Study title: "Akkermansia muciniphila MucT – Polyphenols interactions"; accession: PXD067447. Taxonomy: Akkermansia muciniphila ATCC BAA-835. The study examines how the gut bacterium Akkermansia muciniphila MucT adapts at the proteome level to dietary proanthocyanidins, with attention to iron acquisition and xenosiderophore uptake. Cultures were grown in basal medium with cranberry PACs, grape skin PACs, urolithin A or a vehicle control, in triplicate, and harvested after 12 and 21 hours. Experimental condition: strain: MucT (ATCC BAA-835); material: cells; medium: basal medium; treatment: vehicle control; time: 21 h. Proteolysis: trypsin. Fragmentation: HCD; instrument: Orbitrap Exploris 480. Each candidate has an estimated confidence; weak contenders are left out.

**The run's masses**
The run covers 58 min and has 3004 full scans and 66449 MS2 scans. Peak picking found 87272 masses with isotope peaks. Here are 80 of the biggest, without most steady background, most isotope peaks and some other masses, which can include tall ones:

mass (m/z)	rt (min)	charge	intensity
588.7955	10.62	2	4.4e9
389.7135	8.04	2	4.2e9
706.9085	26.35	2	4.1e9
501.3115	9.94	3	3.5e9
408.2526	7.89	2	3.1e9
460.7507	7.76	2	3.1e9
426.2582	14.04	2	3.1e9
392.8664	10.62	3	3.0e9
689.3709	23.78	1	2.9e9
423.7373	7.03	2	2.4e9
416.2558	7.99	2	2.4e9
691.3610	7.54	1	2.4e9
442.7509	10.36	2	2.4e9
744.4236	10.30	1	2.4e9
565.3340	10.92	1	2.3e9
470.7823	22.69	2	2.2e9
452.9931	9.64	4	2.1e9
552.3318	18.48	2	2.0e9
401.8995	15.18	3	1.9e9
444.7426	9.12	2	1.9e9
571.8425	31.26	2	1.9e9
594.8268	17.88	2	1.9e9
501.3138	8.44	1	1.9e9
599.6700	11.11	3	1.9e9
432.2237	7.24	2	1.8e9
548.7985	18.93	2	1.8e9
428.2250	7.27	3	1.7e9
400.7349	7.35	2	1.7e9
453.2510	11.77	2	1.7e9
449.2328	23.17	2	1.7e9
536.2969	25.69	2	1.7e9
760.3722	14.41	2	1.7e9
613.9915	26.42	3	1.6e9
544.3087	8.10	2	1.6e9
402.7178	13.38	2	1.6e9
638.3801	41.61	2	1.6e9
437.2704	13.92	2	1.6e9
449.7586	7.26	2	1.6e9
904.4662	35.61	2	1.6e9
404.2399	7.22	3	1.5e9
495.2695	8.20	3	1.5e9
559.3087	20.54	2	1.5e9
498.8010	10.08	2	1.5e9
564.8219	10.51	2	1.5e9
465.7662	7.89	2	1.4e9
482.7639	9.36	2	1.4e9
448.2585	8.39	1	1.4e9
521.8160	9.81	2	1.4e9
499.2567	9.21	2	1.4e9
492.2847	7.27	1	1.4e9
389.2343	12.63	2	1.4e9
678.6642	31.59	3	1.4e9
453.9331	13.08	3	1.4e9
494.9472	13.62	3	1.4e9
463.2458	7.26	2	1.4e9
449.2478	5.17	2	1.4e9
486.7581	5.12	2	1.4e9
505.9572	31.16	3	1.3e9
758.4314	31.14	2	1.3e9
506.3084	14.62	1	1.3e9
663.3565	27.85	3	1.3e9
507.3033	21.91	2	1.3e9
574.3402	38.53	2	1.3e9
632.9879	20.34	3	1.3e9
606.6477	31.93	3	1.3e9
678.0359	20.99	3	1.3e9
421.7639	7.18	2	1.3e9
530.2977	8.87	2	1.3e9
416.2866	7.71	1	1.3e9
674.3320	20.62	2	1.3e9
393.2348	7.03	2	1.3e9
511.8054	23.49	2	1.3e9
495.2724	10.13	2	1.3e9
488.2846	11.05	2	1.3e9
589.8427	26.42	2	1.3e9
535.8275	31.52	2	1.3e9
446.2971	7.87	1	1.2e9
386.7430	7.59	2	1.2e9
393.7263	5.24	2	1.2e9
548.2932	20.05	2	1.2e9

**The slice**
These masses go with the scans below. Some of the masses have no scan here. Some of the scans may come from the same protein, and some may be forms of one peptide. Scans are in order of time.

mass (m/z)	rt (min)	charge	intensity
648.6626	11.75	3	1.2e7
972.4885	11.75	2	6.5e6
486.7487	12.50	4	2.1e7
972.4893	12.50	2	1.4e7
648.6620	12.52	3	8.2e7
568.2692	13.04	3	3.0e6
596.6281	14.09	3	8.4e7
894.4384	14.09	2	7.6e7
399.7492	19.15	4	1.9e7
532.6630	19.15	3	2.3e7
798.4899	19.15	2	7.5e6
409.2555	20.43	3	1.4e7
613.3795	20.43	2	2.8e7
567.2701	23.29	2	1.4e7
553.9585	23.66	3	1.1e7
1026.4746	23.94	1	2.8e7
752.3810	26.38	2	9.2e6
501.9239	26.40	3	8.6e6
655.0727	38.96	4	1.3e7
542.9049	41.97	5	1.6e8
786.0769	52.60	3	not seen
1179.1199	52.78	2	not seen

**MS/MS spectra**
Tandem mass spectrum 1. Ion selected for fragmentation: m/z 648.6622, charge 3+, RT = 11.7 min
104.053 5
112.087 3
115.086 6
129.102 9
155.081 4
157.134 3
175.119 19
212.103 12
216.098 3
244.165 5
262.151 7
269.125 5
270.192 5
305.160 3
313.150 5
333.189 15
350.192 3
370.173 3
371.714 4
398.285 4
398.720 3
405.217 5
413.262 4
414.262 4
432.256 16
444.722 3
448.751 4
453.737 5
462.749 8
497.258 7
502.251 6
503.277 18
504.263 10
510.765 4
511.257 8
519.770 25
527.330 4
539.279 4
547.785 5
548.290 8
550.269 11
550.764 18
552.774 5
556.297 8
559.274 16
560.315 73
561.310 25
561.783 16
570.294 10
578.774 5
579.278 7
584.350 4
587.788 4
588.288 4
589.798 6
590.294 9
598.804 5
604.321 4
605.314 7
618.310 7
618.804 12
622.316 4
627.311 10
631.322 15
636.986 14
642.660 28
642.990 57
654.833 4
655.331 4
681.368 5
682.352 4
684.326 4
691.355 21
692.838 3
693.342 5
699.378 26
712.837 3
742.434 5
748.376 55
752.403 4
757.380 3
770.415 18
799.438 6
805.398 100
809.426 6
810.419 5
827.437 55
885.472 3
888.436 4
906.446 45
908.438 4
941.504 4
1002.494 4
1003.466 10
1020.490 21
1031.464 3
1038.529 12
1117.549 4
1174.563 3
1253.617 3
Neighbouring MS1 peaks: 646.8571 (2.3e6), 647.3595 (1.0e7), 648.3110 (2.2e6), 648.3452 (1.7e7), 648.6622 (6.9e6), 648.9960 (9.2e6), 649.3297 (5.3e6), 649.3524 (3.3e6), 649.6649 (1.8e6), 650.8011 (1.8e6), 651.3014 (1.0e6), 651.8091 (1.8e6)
ID: RLKEGDAGPNTGGMGAVASR (firm)
Protein: Phosphoribosylamine--glycine ligase (purD, B2UN65)
Fragment ions:
104.053: imm. M
112.087: imm. R-NH3
155.081: GP internal
175.119: y1
212.103: PN internal
216.098: NT internal
262.151: y2
269.125: GPN internal
270.192: b2
313.150: PNT internal
333.189: y3
350.192: b6 2+
370.173: GPNT internal
398.285: b3
405.217: b8-H2O 2+
432.256: y4
444.722: y10-H2O 2+
462.749: b9 2+
510.765: b10-H2O 2+
511.257: b10-NH3 2+
519.770: b10 2+
527.330: b4
550.269: y12-H2O 2+
550.764: y12-NH3 2+
559.274: y12 2+
560.315: y6
561.783: b11-NH3 2+
570.294: b11 2+
578.774: y13-H2O 2+
579.278: y13-H2O 2+ isotope
584.350: b5
587.788: y13 2+
588.288: y13 2+ isotope
589.798: b12-H2O 2+
590.294: b12-NH3 2+
598.804: b12 2+
618.310: b13-H2O 2+
618.804: b13-NH3 2+
627.311: b13 2+
642.660: p-H2O 3+
642.990: p-NH3 3+
681.368: b6-H2O
682.352: b6-NH3
684.326: b14-NH3 2+
691.355: y7
692.838: b14 2+
693.342: b14 2+ isotope
699.378: b6
712.837: b15-NH3 2+
748.376: y8
752.403: b7-H2O
770.415: b7
799.438: a8
805.398: y9
809.426: b8-H2O
827.437: b8
888.436: y10-H2O
906.446: y10
1003.466: y11-NH3
1020.490: y11
1038.529: b10
1117.549: y12
1174.563: y13
1253.617: b13

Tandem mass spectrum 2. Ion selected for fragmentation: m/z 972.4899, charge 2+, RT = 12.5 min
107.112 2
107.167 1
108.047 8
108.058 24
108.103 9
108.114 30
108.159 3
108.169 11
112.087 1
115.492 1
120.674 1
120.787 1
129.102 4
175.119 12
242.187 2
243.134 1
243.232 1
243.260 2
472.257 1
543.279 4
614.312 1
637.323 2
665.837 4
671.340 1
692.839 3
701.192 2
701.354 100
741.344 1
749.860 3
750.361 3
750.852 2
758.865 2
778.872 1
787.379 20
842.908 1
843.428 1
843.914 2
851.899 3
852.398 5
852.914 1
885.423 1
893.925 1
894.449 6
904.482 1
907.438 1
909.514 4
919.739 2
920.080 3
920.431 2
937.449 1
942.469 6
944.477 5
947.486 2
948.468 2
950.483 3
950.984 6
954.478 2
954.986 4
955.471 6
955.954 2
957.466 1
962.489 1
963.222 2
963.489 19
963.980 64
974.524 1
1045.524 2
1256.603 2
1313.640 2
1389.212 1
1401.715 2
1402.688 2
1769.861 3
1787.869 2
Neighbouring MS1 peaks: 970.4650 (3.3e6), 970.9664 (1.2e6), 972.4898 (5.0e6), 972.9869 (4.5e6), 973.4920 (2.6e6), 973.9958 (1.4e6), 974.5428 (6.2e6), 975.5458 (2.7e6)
ID: LKEGDAGPNTGGMGAVASRR (good)
Protein: Phosphoribosylamine--glycine ligase (purD, B2UN65)
Fragment ions:
112.087: imm. R-NH3
175.119: y1
242.187: b2
472.257: y4-NH3
543.279: b5
614.312: b6
637.323: y13 2+
665.837: y14 2+
671.340: b7
692.839: y15-NH3 2+
701.354: y15 2+
749.860: y16-H2O 2+
750.361: y16-NH3 2+
758.865: y16 2+
778.872: y17-NH3 2+
787.379: y17 2+
842.908: y18-H2O 2+
851.899: y18 2+
852.398: y18 2+ isotope
885.423: b19 2+
904.482: y9
907.438: y19-NH3 2+
944.477: y10-NH3
963.489: p-H2O 2+
963.980: p-NH3 2+
1045.524: y11-NH3
1256.603: y13-NH3
1313.640: y14-NH3
1401.715: y15
1769.861: b19

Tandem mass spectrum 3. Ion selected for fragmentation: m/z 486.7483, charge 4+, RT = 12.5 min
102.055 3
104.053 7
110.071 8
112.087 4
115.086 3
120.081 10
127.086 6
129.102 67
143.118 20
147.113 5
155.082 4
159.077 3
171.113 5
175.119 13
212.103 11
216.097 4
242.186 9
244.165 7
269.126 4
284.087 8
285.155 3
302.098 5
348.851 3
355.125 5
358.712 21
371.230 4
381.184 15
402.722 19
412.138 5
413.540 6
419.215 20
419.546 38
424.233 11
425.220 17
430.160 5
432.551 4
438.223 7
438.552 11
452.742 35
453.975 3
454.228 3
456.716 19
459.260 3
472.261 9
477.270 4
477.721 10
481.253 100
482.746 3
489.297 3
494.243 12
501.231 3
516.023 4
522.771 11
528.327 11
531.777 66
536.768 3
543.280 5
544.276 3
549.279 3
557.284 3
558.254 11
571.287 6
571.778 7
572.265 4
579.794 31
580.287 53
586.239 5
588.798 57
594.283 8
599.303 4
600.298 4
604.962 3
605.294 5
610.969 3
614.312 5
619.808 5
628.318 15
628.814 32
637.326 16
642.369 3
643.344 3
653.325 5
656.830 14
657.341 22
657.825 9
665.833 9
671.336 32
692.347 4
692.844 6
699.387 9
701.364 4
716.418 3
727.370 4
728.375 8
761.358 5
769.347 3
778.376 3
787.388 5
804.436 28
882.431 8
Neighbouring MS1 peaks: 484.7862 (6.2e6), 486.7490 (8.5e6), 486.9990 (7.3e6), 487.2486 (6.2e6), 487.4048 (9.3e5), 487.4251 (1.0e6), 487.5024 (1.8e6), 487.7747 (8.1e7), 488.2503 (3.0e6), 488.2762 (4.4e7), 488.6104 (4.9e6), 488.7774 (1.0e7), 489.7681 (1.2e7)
The same neutral mass as scan 2, at another charge and at about the same time. Recurring here: scan 2's b2, b5, b6, b7, y1, y13 2+ and y14 2+.
ID: LKEGDAGPNTGGMGAVASRR (firm)
Protein: Phosphoribosylamine--glycine ligase (purD, B2UN65)
Fragment ions:
102.055: imm. E
104.053: imm. M
112.087: imm. R-NH3
127.086: GP-CO internal
143.118: AV-CO internal
155.082: GP internal
159.077: TG internal
171.113: AV internal
175.119: y1
212.103: PN internal
216.097: NT internal
242.186: b2
269.126: GPN internal
284.087: EGD-H2O internal
302.098: EGD internal
358.712: y7 2+
371.230: b3
424.233: y8 2+
425.220: y13 3+
452.742: y9 2+
472.261: y4-NH3
481.253: y10 2+
522.771: y11-H2O 2+
531.777: y11 2+
543.280: b5
579.794: y12-H2O 2+
580.287: y12-NH3 2+
588.798: y12 2+
610.969: y19 3+
614.312: b6
628.318: y13-H2O 2+
628.814: y13-NH3 2+
637.326: y13 2+
642.369: y6-NH3
643.344: a7
653.325: b7-H2O
656.830: y14-H2O 2+
665.833: y14 2+
671.336: b7
692.347: y15-H2O 2+
692.844: y15-NH3 2+
699.387: y7-NH3
716.418: y7
778.376: y17-H2O 2+
882.431: b9

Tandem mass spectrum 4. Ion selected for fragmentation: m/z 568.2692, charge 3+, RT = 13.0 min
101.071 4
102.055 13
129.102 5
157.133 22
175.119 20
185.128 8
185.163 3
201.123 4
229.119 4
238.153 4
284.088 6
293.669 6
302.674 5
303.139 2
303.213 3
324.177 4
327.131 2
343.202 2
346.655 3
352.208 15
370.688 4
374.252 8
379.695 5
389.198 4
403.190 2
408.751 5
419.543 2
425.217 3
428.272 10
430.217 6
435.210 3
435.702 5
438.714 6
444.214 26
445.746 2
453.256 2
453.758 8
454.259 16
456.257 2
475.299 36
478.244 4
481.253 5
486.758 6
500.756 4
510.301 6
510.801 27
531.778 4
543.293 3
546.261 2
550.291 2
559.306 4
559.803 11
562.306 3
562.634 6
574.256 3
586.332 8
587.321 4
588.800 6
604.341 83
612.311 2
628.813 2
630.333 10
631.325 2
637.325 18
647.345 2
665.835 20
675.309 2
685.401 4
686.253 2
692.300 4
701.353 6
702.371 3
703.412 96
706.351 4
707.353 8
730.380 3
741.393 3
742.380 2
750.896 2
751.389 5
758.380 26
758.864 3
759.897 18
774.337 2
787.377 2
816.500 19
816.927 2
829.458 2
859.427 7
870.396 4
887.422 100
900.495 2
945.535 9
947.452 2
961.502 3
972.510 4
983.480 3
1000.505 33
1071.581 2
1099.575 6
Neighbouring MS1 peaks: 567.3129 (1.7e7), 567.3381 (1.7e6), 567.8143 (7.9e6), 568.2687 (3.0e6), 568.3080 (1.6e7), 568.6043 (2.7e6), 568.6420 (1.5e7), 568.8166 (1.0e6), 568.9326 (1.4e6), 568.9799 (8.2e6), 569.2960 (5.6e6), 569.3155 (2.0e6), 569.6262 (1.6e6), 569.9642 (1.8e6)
Compared with scan 3, the neutral mass is about 241.18 Da lighter. Shared peaks include scan 3's y1, y10 2+, y11 2+, y12 2+, y13 2+ and y14 2+.
ID: EGDAGPNTGGMGAVASRR (good)
Protein: Phosphoribosylamine--glycine ligase (purD, B2UN65)
Fragment ions:
102.055: a1
175.119: y1
284.088: b3-H2O
481.253: y10 2+
531.778: y11 2+
588.800: y12 2+
628.813: y13-NH3 2+
637.325: y13 2+
665.835: y14 2+
701.353: y15 2+
758.864: y16 2+
787.377: y17 2+
961.502: y10
Probably mixed in: AIDRSSQEIVETAKR, 3+, precursor 568.31. Ions: b2 185.128, y2 303.213, y3 374.252, b4 456.257, y4 475.299, y5 604.341, y6 703.412, b7 758.380, b8 887.422, y8 945.535, b9 1000.505, b10 1099.575

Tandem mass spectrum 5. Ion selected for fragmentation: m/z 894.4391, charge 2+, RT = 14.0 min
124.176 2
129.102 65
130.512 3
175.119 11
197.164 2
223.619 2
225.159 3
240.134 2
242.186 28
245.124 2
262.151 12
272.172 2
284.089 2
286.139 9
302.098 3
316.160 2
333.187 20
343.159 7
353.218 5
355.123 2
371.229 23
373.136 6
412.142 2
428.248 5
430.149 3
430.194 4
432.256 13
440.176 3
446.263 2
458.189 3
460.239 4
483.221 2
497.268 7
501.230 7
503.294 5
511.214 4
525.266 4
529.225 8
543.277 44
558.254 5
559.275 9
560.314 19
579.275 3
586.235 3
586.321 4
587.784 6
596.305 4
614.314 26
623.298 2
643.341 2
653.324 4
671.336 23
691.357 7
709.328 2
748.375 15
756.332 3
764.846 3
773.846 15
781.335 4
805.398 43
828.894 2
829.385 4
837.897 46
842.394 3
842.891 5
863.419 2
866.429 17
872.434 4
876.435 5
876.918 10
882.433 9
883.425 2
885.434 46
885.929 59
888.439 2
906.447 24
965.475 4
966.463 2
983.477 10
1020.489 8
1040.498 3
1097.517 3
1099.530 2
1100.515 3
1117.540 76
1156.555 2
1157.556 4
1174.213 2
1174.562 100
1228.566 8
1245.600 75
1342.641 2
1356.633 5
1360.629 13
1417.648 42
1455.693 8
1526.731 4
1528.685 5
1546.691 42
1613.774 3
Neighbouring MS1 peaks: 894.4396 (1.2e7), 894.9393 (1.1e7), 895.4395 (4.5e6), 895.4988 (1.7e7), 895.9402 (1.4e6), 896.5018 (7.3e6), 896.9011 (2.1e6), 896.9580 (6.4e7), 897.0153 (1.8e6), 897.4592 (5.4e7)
Compared with scan 3, the neutral mass is about 156.10 Da lighter. The peaks in common include that scan's b2, b3, b5, b6, b7, b9 and y1. Shifted by that mass, divided by the ion's charge: scan 3's y7 to 560.314 (y6 here), y13 2+ to 559.275 (y12 2+ here), y14 2+ to 587.784 (y13 2+ here).
ID: LKEGDAGPNTGGMGAVASR (firm)
Protein: Phosphoribosylamine--glycine ligase (purD, B2UN65)
Fragment ions:
175.119: y1
225.159: b2-NH3
242.186: b2
245.124: y2-NH3
262.151: y2
284.089: EGD-H2O internal
302.098: EGD internal
316.160: y3-NH3
333.187: y3
353.218: b3-H2O
371.229: b3
373.136: EGDA internal
428.248: b4
430.194: KEGD internal
432.256: y4
503.294: y5
525.266: b5-H2O
543.277: b5
559.275: y12 2+
560.314: y6
579.275: y13-NH3 2+
586.321: a6
587.784: y13 2+
596.305: b6-H2O
614.314: b6
623.298: y14 2+
643.341: a7
653.324: b7-H2O
671.336: b7
691.357: y7
709.328: y16 2+
748.375: y8
764.846: y17-H2O 2+
773.846: y17 2+
805.398: y9
828.894: y18-H2O 2+
829.385: y18-NH3 2+
837.897: y18 2+
882.433: b9
885.434: p-H2O 2+
885.929: p-NH3 2+
888.439: y10-H2O
906.447: y10
965.475: b10-H2O
983.477: b10
1020.489: y11
1040.498: b11
1097.517: b12
1099.530: y12-H2O
1100.515: y12-NH3
1117.540: y12
1156.555: y13-H2O
1174.562: y13
1228.566: b13
1245.600: y14
1356.633: b15
1360.629: y15
1417.648: y16
1455.693: b16
1526.731: b17
1528.685: y17-H2O
1546.691: y17

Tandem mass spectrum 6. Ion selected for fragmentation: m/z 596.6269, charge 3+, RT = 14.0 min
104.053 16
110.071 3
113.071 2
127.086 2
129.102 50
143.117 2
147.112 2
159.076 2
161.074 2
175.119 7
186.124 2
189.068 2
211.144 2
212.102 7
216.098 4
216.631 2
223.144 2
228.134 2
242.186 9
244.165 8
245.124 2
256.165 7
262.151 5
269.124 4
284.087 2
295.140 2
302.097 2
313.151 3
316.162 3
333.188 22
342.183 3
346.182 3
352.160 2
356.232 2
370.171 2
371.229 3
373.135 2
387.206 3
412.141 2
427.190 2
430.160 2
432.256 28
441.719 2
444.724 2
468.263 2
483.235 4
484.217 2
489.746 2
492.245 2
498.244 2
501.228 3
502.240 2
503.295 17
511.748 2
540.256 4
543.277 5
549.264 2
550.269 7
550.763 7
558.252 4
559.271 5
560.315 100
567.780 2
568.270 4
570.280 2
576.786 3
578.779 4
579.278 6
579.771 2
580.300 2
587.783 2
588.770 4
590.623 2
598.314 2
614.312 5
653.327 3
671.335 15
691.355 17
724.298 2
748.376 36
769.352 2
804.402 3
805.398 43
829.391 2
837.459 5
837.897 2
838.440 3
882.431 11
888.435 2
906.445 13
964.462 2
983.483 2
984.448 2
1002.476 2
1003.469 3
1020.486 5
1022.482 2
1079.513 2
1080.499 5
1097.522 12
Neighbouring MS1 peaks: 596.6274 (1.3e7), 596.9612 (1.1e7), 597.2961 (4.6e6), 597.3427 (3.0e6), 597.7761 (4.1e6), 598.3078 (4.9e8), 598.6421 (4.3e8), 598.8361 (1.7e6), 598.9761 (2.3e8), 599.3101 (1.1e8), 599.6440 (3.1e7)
The same neutral mass as scan 5, in a different charge state and at about the same time. The peaks in common include scan 5's y7, y8, y9, y10, y11, y12 2+, y13 2+ and y18 2+.
ID: LKEGDAGPNTGGMGAVASR (firm)
Protein: Phosphoribosylamine--glycine ligase (purD, B2UN65)
Fragment ions:
104.053: imm. M
159.076: TG internal
161.074: GM-CO internal
175.119: y1
189.068: GM internal
212.102: PN internal
216.098: NT internal
216.631: y4 2+
228.134: GAV internal
242.186: b2
245.124: y2-NH3
262.151: y2
269.124: GPN internal
284.087: EGD-H2O internal
295.140: PNT-H2O internal
302.097: EGD internal
313.151: PNT internal
316.162: y3-NH3
333.188: y3
346.182: y7 2+
370.171: GPNT internal
371.229: b3
373.135: EGDA internal
427.190: PNTGG internal
432.256: y4
441.719: b9 2+
444.724: y10-H2O 2+
483.235: b10-H2O 2+
492.245: b10 2+
502.240: y11-NH3 2+
503.295: y5
511.748: b11-H2O 2+
540.256: b12-H2O 2+
543.277: b5
549.264: b12 2+
550.269: y12-H2O 2+
550.763: y12-NH3 2+
559.271: y12 2+
560.315: y6
578.779: y13-H2O 2+
587.783: y13 2+
590.623: p-H2O 3+
614.312: b6
653.327: b7-H2O
671.335: b7
691.355: y7
748.376: y8
805.398: y9
829.391: y18-NH3 2+
837.897: y18 2+
882.431: b9
888.435: y10-H2O
906.445: y10
983.483: b10
1002.476: y11-H2O
1003.469: y11-NH3
1020.486: y11
1022.482: b11-H2O
1079.513: b12-H2O
1080.499: b12-NH3
1097.522: b12

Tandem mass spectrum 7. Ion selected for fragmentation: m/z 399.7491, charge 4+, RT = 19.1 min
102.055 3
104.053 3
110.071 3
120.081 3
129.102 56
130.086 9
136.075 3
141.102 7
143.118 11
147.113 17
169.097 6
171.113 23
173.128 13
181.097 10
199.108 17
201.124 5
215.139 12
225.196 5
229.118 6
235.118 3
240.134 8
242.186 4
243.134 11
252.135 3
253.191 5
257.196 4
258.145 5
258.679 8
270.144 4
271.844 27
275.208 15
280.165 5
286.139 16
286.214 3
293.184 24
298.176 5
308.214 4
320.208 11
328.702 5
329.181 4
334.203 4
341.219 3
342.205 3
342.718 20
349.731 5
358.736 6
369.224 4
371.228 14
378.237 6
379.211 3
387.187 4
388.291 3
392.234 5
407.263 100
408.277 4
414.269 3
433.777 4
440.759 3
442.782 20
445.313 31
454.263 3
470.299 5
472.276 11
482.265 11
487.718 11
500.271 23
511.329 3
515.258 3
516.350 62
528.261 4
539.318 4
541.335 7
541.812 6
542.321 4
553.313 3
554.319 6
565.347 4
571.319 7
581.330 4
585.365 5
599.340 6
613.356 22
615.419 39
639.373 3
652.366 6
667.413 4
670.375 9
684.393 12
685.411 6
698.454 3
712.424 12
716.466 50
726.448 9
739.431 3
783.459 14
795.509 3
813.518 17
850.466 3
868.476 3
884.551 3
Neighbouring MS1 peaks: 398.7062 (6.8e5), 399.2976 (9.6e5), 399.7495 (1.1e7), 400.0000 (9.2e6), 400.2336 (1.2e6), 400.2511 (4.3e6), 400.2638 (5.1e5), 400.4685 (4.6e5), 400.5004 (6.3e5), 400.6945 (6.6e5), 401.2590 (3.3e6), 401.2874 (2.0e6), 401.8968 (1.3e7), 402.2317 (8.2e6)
ID: IEKEIVAPTVAGLKK (firm)
Protein: Phosphoribosylamine--glycine ligase (purD, B2UN65)
Fragment ions:
102.055: imm. E
129.102: y1-H2O
130.086: y1-NH3
141.102: AP-CO internal
143.118: VA-CO internal
147.113: y1
169.097: AP internal
171.113: VA internal
173.128: TV-CO internal
181.097: PT-H2O internal
199.108: PT internal
201.124: TV internal
215.139: a2
240.134: EK-H2O internal
242.186: LK internal
243.134: b2
252.135: APT-H2O internal
257.196: y2-H2O
258.145: EK internal
258.679: y5 2+
270.144: APT internal
271.844: y8 3+
275.208: y2
298.176: b5-H2O 2+
308.214: y6 2+
329.181: TVAG internal
341.219: VAGL internal
349.731: y7-H2O 2+
358.736: y7 2+
371.228: b3
387.187: EKE internal
388.291: y3
392.234: b7 2+
407.263: y8 2+
433.777: y9-H2O 2+
440.759: b8 2+
442.782: y9 2+
445.313: y4
470.299: KEIV internal
472.276: a4
482.265: b4-H2O
500.271: b4
516.350: y5
539.318: PTVAGL internal
613.356: b5
615.419: y6
698.454: y7-H2O
712.424: b6
716.466: y7
783.459: b7
795.509: y8-H2O
813.518: y8
884.551: y9

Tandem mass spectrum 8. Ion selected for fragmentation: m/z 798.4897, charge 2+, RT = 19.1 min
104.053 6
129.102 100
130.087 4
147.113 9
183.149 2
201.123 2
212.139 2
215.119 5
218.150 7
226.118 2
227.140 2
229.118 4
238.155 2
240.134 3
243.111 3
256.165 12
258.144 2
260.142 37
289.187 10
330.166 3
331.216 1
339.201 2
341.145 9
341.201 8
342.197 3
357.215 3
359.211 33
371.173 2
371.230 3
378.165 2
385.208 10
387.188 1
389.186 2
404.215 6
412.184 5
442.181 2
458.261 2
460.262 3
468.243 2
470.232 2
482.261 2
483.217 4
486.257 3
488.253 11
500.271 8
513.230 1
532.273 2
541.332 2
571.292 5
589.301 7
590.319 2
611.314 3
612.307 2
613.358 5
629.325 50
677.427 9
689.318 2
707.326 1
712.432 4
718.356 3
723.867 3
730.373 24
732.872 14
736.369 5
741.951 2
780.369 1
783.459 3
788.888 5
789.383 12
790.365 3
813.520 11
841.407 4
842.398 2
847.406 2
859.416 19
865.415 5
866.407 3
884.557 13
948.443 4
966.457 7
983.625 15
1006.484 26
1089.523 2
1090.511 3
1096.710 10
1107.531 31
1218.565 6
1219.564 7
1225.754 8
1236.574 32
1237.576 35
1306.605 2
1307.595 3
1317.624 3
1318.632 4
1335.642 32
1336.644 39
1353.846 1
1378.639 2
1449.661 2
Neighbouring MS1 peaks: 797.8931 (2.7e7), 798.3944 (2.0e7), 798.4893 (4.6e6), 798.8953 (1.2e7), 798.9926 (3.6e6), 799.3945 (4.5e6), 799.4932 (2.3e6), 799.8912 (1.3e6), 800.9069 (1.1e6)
Same neutral mass as scan 7, in a different charge state and at about the same time. Recurring here: scan 7's b3, b4, b5, b6, b7, y1, y8 and y9.
ID: IEKEIVAPTVAGLKK (good)
Protein: Phosphoribosylamine--glycine ligase (purD, B2UN65)
Fragment ions:
129.102: y1-H2O
130.087: y1-NH3
147.113: y1
371.230: b3
482.261: b4-H2O
500.271: b4
613.358: b5
677.427: y13 2+
712.432: b6
741.951: y14 2+
783.459: b7
813.520: y8
884.557: y9
983.625: y10
1096.710: y11
1225.754: y12
1353.846: y13
Probably mixed in: MKVETFETPQDAAK, 2+, precursor 797.89. Ions: y2 218.150, b2 260.142, y3 289.187, b3 359.211, y4 404.215, b4 488.253, y5 532.273, b5 589.301, y6 629.325, y7 730.373, b6 736.369, y8 859.416, b7 865.415, b8 966.457, y9 1006.484, y10 1107.531, y11 1236.574, b11 1306.605, y12 1335.642

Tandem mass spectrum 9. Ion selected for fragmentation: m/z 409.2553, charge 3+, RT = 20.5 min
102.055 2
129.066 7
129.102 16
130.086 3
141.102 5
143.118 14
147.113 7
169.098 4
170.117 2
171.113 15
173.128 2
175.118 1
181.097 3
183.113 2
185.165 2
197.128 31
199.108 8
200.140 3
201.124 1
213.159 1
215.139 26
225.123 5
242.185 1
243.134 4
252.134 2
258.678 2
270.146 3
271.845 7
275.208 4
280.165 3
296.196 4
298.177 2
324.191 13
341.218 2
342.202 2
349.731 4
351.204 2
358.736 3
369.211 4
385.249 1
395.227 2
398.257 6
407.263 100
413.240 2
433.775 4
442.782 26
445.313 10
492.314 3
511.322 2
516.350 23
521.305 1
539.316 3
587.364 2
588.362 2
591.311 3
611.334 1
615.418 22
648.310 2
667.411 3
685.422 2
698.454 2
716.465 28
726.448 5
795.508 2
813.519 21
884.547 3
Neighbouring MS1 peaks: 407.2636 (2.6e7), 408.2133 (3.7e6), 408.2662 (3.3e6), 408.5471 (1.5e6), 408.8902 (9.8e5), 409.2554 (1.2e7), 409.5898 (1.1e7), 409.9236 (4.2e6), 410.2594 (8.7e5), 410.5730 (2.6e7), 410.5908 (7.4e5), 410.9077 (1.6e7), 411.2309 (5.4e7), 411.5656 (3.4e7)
Against scan 8, this peptide measures about 370.22 Da lighter. The peaks in common include scan 8's y1, y8 and y9. Shifted by that mass, divided by the ion's charge: scan 8's b5 to 243.134 (b2 here), b6 to 342.202 (b3 here), b7 to 413.240 (b4 here), y13 2+ to 492.314 (y10 2+ here).
ID: EIVAPTVAGLKK (firm)
Protein: Phosphoribosylamine--glycine ligase (purD, B2UN65)
Fragment ions:
102.055: a1
129.066: AG internal
129.102: y1-H2O
130.086: y1-NH3
141.102: AP-CO internal
143.118: VA-CO internal
147.113: y1
169.098: AP internal
171.113: VA internal
173.128: TV-CO internal
181.097: PT-H2O internal
183.113: TV-H2O internal
185.165: IV-CO internal
199.108: PT internal
201.124: TV internal
213.159: IV internal
215.139: a2
225.123: b2-H2O
242.185: LK internal
243.134: b2
252.134: APT-H2O internal
258.678: y5 2+
270.146: APT internal
275.208: y2
280.165: PTV-H2O internal
298.177: PTV internal
324.191: b3-H2O
341.218: VAGL internal
342.202: b3
349.731: y7-H2O 2+
358.736: y7 2+
369.211: VAPT internal
395.227: b4-H2O
398.257: y8-H2O 2+
407.263: y8 2+
413.240: b4
433.775: y9-H2O 2+
442.782: y9 2+
445.313: y4
492.314: y10 2+
516.350: y5
539.316: PTVAGL internal
611.334: b6
615.418: y6
698.454: y7-H2O
716.465: y7
795.508: y8-H2O
813.519: y8
884.547: y9

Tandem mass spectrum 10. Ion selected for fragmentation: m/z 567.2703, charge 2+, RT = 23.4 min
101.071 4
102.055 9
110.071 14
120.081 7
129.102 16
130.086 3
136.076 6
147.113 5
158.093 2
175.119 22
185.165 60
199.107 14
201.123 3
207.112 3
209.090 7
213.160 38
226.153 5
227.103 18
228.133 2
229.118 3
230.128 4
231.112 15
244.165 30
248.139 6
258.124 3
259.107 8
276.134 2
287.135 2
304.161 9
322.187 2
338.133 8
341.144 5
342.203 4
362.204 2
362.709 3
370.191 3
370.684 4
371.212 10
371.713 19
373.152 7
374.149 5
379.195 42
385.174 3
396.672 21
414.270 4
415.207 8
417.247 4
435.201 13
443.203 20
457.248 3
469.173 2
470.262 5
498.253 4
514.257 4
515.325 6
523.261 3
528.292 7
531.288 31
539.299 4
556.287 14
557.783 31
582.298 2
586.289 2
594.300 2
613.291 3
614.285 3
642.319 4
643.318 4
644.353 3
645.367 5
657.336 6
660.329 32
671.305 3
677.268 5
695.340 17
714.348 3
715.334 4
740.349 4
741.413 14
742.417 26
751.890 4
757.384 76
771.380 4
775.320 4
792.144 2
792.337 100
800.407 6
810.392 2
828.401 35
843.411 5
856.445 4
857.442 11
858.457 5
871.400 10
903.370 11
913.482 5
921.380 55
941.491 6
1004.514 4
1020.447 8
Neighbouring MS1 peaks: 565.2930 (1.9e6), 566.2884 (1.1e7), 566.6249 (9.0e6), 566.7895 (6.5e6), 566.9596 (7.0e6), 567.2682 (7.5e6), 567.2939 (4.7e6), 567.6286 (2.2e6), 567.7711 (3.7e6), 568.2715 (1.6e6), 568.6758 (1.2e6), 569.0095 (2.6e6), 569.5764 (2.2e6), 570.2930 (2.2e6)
ID: LVEPEMMER (firm)
Protein: Phosphoribosylamine--glycine ligase (purD, B2UN65)
Fragment ions:
102.055: imm. E
158.093: y1-NH3
175.119: y1
185.165: a2
213.160: b2
287.135: y2-NH3
304.161: y2
342.203: b3
396.672: y6 2+
435.201: y3
677.268: y5-H2O
792.337: y6
903.370: y7-H2O
921.380: y7
1020.447: y8
Probably mixed in: AYAHITGGGLPENLER, 3+, precursor 566.62. Ions: y3 417.247, b4 443.203, y4 531.288, b5 556.287, b6 657.336, y5 660.329, y6 757.384, b8 771.380, b9 828.401

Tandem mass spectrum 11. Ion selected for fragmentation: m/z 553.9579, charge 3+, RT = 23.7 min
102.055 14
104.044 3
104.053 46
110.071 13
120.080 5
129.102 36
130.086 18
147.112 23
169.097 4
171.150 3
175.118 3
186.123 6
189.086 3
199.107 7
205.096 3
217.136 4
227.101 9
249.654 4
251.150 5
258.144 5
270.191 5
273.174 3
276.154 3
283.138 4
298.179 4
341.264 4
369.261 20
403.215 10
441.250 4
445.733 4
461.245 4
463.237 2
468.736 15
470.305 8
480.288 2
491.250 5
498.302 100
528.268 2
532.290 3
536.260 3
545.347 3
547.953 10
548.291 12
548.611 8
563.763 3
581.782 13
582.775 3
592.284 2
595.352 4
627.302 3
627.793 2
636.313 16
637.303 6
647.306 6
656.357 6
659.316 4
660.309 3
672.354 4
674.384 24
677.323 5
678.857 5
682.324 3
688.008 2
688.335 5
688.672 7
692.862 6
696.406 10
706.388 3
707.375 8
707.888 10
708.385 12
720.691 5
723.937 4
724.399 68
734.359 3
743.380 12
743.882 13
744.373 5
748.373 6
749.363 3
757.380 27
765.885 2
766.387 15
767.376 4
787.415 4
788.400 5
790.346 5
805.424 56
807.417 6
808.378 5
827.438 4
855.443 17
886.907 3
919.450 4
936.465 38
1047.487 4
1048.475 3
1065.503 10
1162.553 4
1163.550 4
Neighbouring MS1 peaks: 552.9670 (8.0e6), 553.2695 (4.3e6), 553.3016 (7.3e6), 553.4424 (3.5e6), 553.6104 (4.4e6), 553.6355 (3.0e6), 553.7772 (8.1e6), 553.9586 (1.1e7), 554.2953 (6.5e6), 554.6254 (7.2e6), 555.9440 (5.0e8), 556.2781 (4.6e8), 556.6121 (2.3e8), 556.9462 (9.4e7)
ID: RLVEPEMMERIEK (firm)
Protein: Phosphoribosylamine--glycine ligase (purD, B2UN65)
Fragment ions:
102.055: imm. E
104.053: imm. M
129.102: y1-H2O
130.086: y1-NH3
147.112: y1
199.107: EP-CO internal
227.101: EP internal
249.654: b4 2+
258.144: y2-H2O
270.191: b2
273.174: y4 2+
276.154: y2
298.179: b5 2+
341.264: a3
369.261: b3
403.215: y6 2+
468.736: y7 2+
470.305: a4
480.288: b4-H2O
498.302: b4
545.347: y4
547.953: p-H2O 3+
548.291: p-H2O 3+ isotope
581.782: y9 2+
595.352: b5
627.302: b10-H2O 2+
627.793: b10-NH3 2+
636.313: b10 2+
637.303: y10-H2O 2+
674.384: y5
692.862: b11 2+
696.406: a6
706.388: b6-H2O
707.375: b6-NH3
724.399: b6
743.380: y12-H2O 2+
743.882: y12-H2O 2+ isotope
748.373: b12-H2O 2+
757.380: b12 2+
787.415: y6-H2O
788.400: y6-NH3
805.424: y6
827.438: a7
855.443: b7
919.450: y7-NH3
936.465: y7
1047.487: y8-H2O
1048.475: y8-NH3
1065.503: y8
1162.553: y9
1163.550: y9 isotope

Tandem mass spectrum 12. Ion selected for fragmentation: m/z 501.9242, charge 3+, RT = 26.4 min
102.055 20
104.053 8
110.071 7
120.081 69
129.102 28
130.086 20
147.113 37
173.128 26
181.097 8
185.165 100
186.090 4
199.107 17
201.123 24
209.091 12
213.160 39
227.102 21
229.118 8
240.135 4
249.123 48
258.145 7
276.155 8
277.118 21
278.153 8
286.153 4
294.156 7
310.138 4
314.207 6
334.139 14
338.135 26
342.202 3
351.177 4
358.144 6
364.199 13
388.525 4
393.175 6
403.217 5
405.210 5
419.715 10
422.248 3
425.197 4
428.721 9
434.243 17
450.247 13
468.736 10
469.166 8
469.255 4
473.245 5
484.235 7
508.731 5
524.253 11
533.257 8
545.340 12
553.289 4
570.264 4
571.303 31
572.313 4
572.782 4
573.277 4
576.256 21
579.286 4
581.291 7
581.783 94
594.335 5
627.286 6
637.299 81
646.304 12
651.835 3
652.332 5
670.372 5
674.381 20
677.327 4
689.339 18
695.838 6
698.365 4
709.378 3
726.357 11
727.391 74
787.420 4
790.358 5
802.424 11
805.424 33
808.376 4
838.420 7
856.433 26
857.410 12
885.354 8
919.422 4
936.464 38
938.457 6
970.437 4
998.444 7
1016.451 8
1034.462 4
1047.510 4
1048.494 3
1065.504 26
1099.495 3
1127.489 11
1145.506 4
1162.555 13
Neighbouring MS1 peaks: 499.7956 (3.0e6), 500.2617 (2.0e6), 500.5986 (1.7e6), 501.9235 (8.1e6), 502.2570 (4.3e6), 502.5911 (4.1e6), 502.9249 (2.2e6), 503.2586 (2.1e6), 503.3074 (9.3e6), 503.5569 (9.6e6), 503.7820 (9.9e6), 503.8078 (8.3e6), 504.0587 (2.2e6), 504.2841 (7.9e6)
Against scan 11, the neutral mass is about 156.10 Da lighter. Shared peaks include that scan's y5, y6, y6 2+, y7, y7 2+, y8, y9 and y9 2+. Moved by the same mass: scan 11's b3 to 213.160 (b2 here), b4 to 342.202 (b3 here).
ID: LVEPEMMERIEK (firm)
Protein: Phosphoribosylamine--glycine ligase (purD, B2UN65)
Fragment ions:
102.055: imm. E
104.053: imm. M
129.102: y1-H2O
130.086: y1-NH3
147.113: y1
185.165: a2
199.107: EP-CO internal
201.123: VE-CO internal
209.091: EP-H2O internal
213.160: b2
227.102: EP internal
229.118: VE internal
258.145: y2-H2O
276.155: y2
286.153: ER internal
314.207: a3
342.202: b3
358.144: PEM internal
403.217: y6 2+
468.736: y7 2+
524.253: y8-H2O 2+
533.257: y8 2+
545.340: y4
572.782: y9-H2O 2+
581.783: y9 2+
637.299: y10-H2O 2+
646.304: y10 2+
674.381: y5
695.838: y11 2+
805.424: y6
936.464: y7
1065.504: y8
1162.555: y9

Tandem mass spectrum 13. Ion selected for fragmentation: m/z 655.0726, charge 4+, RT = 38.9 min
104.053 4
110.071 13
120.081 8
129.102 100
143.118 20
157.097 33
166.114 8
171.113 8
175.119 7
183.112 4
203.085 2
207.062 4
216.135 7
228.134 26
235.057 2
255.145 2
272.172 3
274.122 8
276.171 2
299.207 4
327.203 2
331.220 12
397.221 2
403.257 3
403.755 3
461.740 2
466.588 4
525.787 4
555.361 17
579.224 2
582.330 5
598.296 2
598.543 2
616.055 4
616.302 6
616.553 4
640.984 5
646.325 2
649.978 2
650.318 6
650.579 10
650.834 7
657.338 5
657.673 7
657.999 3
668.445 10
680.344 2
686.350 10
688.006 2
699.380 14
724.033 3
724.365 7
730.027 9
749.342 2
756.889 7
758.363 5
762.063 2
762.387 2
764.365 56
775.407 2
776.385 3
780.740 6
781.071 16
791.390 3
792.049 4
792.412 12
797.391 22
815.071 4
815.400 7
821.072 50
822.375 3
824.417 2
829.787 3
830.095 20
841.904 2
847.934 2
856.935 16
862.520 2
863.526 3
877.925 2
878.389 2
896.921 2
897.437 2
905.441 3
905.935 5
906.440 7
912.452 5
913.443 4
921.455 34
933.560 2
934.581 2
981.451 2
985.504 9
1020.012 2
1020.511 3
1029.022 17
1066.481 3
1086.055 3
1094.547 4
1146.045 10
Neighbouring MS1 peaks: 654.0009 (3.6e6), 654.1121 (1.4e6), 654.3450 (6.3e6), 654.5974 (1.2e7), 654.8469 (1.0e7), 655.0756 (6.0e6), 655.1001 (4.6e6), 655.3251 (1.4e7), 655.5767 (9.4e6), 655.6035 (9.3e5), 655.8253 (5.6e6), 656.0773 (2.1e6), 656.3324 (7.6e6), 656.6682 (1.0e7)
ID: GVAVCMSKEEADSFLKEVFTDRR (firm)
Protein: Phosphoribosylamine--glycine ligase (purD, B2UN65)
Fragment ions:
104.053: imm. M
120.081: imm. F
129.102: a2
143.118: VA-CO internal
157.097: b2
166.114: y2 2+
171.113: VA internal
175.119: y1
203.085: VC internal
207.062: CM-CO internal
216.135: SK internal
228.134: b3
235.057: CM internal
274.122: AVC internal
299.207: a4
327.203: b4
331.220: y2
397.221: y6 2+
461.740: y7 2+
466.588: y11 3+
525.787: y8 2+
582.330: y9 2+
598.296: y20 4+
598.543: y20 4+ isotope
616.055: y21 4+
616.302: y21 4+ isotope
616.553: y21 4+ 2nd isotope
650.579: p-H2O 4+
650.834: p-H2O 4+ isotope
657.338: y16 3+
657.673: y16 3+ isotope
686.350: y17 3+
699.380: y11 2+
730.027: y18 3+
756.889: y12 2+
758.363: b8-H2O
764.365: y19 3+
776.385: b8
792.412: y13 2+
797.391: y20 3+
821.072: y21 3+
847.934: y14-H2O 2+
856.935: y14 2+
905.441: y7-NH3
912.452: y15-H2O 2+
921.455: y15 2+
985.504: y16 2+
1020.012: y17-H2O 2+
1020.511: y17-NH3 2+
1029.022: y17 2+
1094.547: y18 2+
1146.045: y19 2+
Probably mixed in: KFGIGEQEREAASFMAGHLGLIPR, 4+, precursor 654.35. Ions: y2 272.172, b2 276.171, y5 555.361, y6 668.445, y8 862.520, y9 933.560

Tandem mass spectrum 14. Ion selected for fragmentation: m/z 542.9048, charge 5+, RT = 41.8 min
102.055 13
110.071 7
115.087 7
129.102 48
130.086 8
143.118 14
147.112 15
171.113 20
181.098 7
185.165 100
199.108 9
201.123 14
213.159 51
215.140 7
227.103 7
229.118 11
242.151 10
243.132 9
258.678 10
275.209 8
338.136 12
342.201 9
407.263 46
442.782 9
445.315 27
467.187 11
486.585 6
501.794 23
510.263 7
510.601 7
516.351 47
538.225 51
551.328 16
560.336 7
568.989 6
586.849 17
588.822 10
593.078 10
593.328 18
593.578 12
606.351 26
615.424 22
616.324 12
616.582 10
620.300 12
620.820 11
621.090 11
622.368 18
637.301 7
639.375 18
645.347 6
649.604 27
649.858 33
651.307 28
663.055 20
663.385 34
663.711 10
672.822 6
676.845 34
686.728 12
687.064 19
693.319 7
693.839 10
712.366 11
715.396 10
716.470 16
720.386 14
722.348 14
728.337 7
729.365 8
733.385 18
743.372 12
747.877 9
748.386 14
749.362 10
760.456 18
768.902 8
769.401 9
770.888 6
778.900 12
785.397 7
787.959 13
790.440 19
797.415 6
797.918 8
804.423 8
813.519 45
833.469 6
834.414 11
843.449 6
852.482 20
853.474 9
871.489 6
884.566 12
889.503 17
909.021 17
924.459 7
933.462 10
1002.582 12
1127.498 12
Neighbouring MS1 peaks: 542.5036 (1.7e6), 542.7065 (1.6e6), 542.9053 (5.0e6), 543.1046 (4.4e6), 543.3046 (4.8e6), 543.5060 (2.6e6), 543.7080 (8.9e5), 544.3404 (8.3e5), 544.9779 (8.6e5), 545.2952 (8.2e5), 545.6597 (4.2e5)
Relative to scan 7, this peptide measures about 1114.52 Da heavier. Shared peaks include scan 7's y5, y5 2+, y6, y7, y8, y8 2+, y9 and y9 2+.
ID: LVEPEMMERIEKEIVAPTVAGLKK (good)
Protein: Phosphoribosylamine--glycine ligase (purD, B2UN65)
Fragment ions:
102.055: imm. E
129.102: y1-H2O
130.086: y1-NH3
147.112: y1
185.165: a2
213.159: b2
258.678: y5 2+
275.209: y2
342.201: b3
407.263: y8 2+
442.782: y9 2+
445.315: y4
516.351: y5
615.424: y6
716.470: y7
743.372: b12 2+
790.440: y21 3+
813.519: y8
884.566: y9
Probably mixed in: LGADTTKKHAEEALAAVLESIKEGVK, 5+, precursor 542.50. Ions: b2 171.113, b3 242.151, y7 760.456, y8 889.503, y9 1002.582

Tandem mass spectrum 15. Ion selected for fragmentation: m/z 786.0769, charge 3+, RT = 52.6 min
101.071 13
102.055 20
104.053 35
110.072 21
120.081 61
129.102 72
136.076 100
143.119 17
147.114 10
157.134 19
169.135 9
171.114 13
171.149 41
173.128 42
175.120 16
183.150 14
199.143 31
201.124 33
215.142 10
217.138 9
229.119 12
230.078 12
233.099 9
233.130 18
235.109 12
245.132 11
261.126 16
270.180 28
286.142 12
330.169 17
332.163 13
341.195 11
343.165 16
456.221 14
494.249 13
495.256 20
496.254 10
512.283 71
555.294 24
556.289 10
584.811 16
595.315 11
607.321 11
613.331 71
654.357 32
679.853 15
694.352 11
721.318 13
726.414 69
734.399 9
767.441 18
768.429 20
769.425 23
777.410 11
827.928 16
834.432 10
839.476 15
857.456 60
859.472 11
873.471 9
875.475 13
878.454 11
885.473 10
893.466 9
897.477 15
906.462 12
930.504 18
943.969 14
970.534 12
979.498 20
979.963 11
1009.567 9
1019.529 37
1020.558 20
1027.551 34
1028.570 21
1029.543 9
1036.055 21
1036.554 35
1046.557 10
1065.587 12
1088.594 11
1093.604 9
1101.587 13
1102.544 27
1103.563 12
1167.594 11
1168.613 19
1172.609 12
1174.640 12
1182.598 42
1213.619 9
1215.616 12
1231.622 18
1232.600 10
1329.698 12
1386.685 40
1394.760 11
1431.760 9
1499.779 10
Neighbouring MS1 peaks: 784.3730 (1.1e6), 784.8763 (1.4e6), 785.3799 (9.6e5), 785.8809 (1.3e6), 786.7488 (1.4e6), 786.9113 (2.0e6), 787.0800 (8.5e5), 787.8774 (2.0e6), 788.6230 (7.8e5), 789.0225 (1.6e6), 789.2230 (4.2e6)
ID: DGLPYRGFLYFGLMLTPNGPK (firm)
Protein: Phosphoribosylamine--glycine ligase (purD, B2UN65)
Fragment ions:
104.053: imm. M
120.081: imm. F
129.102: y1-H2O
136.076: imm. Y
147.114: y1
286.142: b3
343.165: b6-NH3 2+
495.256: y5-NH3
512.283: y5
595.315: y6-H2O
613.331: y6
726.414: y7
734.399: PYRGFL internal
827.928: y15 2+
857.456: y8
878.454: a8
897.477: y16-NH3 2+
906.462: b8
970.534: y9
1009.567: y10-H2O
1019.529: b9
1027.551: y10
1036.055: y18 2+
1036.554: y18 2+ isotope
1174.640: y11
1182.598: b10
1386.685: b12
1499.779: b13

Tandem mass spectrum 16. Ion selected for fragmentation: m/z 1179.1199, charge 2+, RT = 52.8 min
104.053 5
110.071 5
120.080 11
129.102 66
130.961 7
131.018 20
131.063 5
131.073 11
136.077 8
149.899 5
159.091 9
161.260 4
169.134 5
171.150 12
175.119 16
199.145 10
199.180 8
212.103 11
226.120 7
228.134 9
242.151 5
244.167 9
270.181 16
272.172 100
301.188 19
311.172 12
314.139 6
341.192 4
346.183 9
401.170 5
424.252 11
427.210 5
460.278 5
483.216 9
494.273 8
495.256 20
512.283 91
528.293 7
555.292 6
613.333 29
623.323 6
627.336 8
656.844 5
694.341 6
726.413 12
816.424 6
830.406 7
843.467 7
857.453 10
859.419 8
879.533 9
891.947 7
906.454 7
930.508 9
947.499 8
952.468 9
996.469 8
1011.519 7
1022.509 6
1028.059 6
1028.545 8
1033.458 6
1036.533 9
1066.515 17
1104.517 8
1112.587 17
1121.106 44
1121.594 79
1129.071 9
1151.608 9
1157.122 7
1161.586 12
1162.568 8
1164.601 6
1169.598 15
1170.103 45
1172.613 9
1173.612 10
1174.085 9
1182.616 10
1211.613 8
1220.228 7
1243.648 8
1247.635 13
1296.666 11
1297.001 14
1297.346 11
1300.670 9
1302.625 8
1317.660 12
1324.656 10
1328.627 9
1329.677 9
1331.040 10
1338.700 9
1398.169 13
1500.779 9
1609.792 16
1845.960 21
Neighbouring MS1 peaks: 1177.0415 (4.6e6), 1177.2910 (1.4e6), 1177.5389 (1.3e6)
ID: DGLPYRGFLYFGLMLTPNGPK as its M+1 isotope (firm)
Protein: Phosphoribosylamine--glycine ligase (purD, B2UN65)
Fragment ions:
104.053: imm. M
120.080: imm. F
129.102: y1-H2O
136.077: imm. Y
244.167: y2
301.188: y3
346.183: MLT internal
495.256: y5-NH3
512.283: y5
613.333: y6
726.413: y7
857.453: y8
906.454: b8
1112.587: y20-NH3 2+
1121.106: y20 2+
1164.601: b10-H2O
1169.598: p-H2O 2+
1170.103: p-NH3 2+
1182.616: b10
1329.677: b11

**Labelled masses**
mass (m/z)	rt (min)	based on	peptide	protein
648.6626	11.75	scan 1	RLKEGDAGPNTGGMGAVASR	purD
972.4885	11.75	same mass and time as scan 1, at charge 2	RLKEGDAGPNTGGMGAVASR	purD
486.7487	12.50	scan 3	LKEGDAGPNTGGMGAVASRR	purD
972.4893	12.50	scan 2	LKEGDAGPNTGGMGAVASRR	purD
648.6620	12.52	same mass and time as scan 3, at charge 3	LKEGDAGPNTGGMGAVASRR	purD
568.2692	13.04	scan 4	EGDAGPNTGGMGAVASRR	purD
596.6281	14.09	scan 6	LKEGDAGPNTGGMGAVASR	purD
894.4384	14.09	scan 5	LKEGDAGPNTGGMGAVASR	purD
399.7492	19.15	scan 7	IEKEIVAPTVAGLKK	purD
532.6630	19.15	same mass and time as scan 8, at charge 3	IEKEIVAPTVAGLKK	purD
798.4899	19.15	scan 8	IEKEIVAPTVAGLKK	purD
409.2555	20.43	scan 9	EIVAPTVAGLKK	purD
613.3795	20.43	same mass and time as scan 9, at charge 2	EIVAPTVAGLKK	purD
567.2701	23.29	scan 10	LVEPEMMER	purD
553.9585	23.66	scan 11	RLVEPEMMERIEK	purD
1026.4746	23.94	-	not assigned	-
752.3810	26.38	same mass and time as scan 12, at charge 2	LVEPEMMERIEK	purD
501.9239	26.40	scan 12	LVEPEMMERIEK	purD
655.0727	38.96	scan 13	GVAVCMSKEEADSFLKEVFTDRR	purD
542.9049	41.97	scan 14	LVEPEMMERIEKEIVAPTVAGLKK	purD
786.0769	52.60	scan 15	DGLPYRGFLYFGLMLTPNGPK	purD
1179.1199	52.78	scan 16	DGLPYRGFLYFGLMLTPNGPK as its M+1 isotope	purD

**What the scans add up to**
- Scans 1, 2, 3, 4, 5, 6, 7, 8, 9, 10, 11, 12, 13, 14, 15 and 16: 12 peptides of Phosphoribosylamine--glycine ligase (purD, B2UN65). These scans cover residues 151-173 and 212-277 of its 418 residues.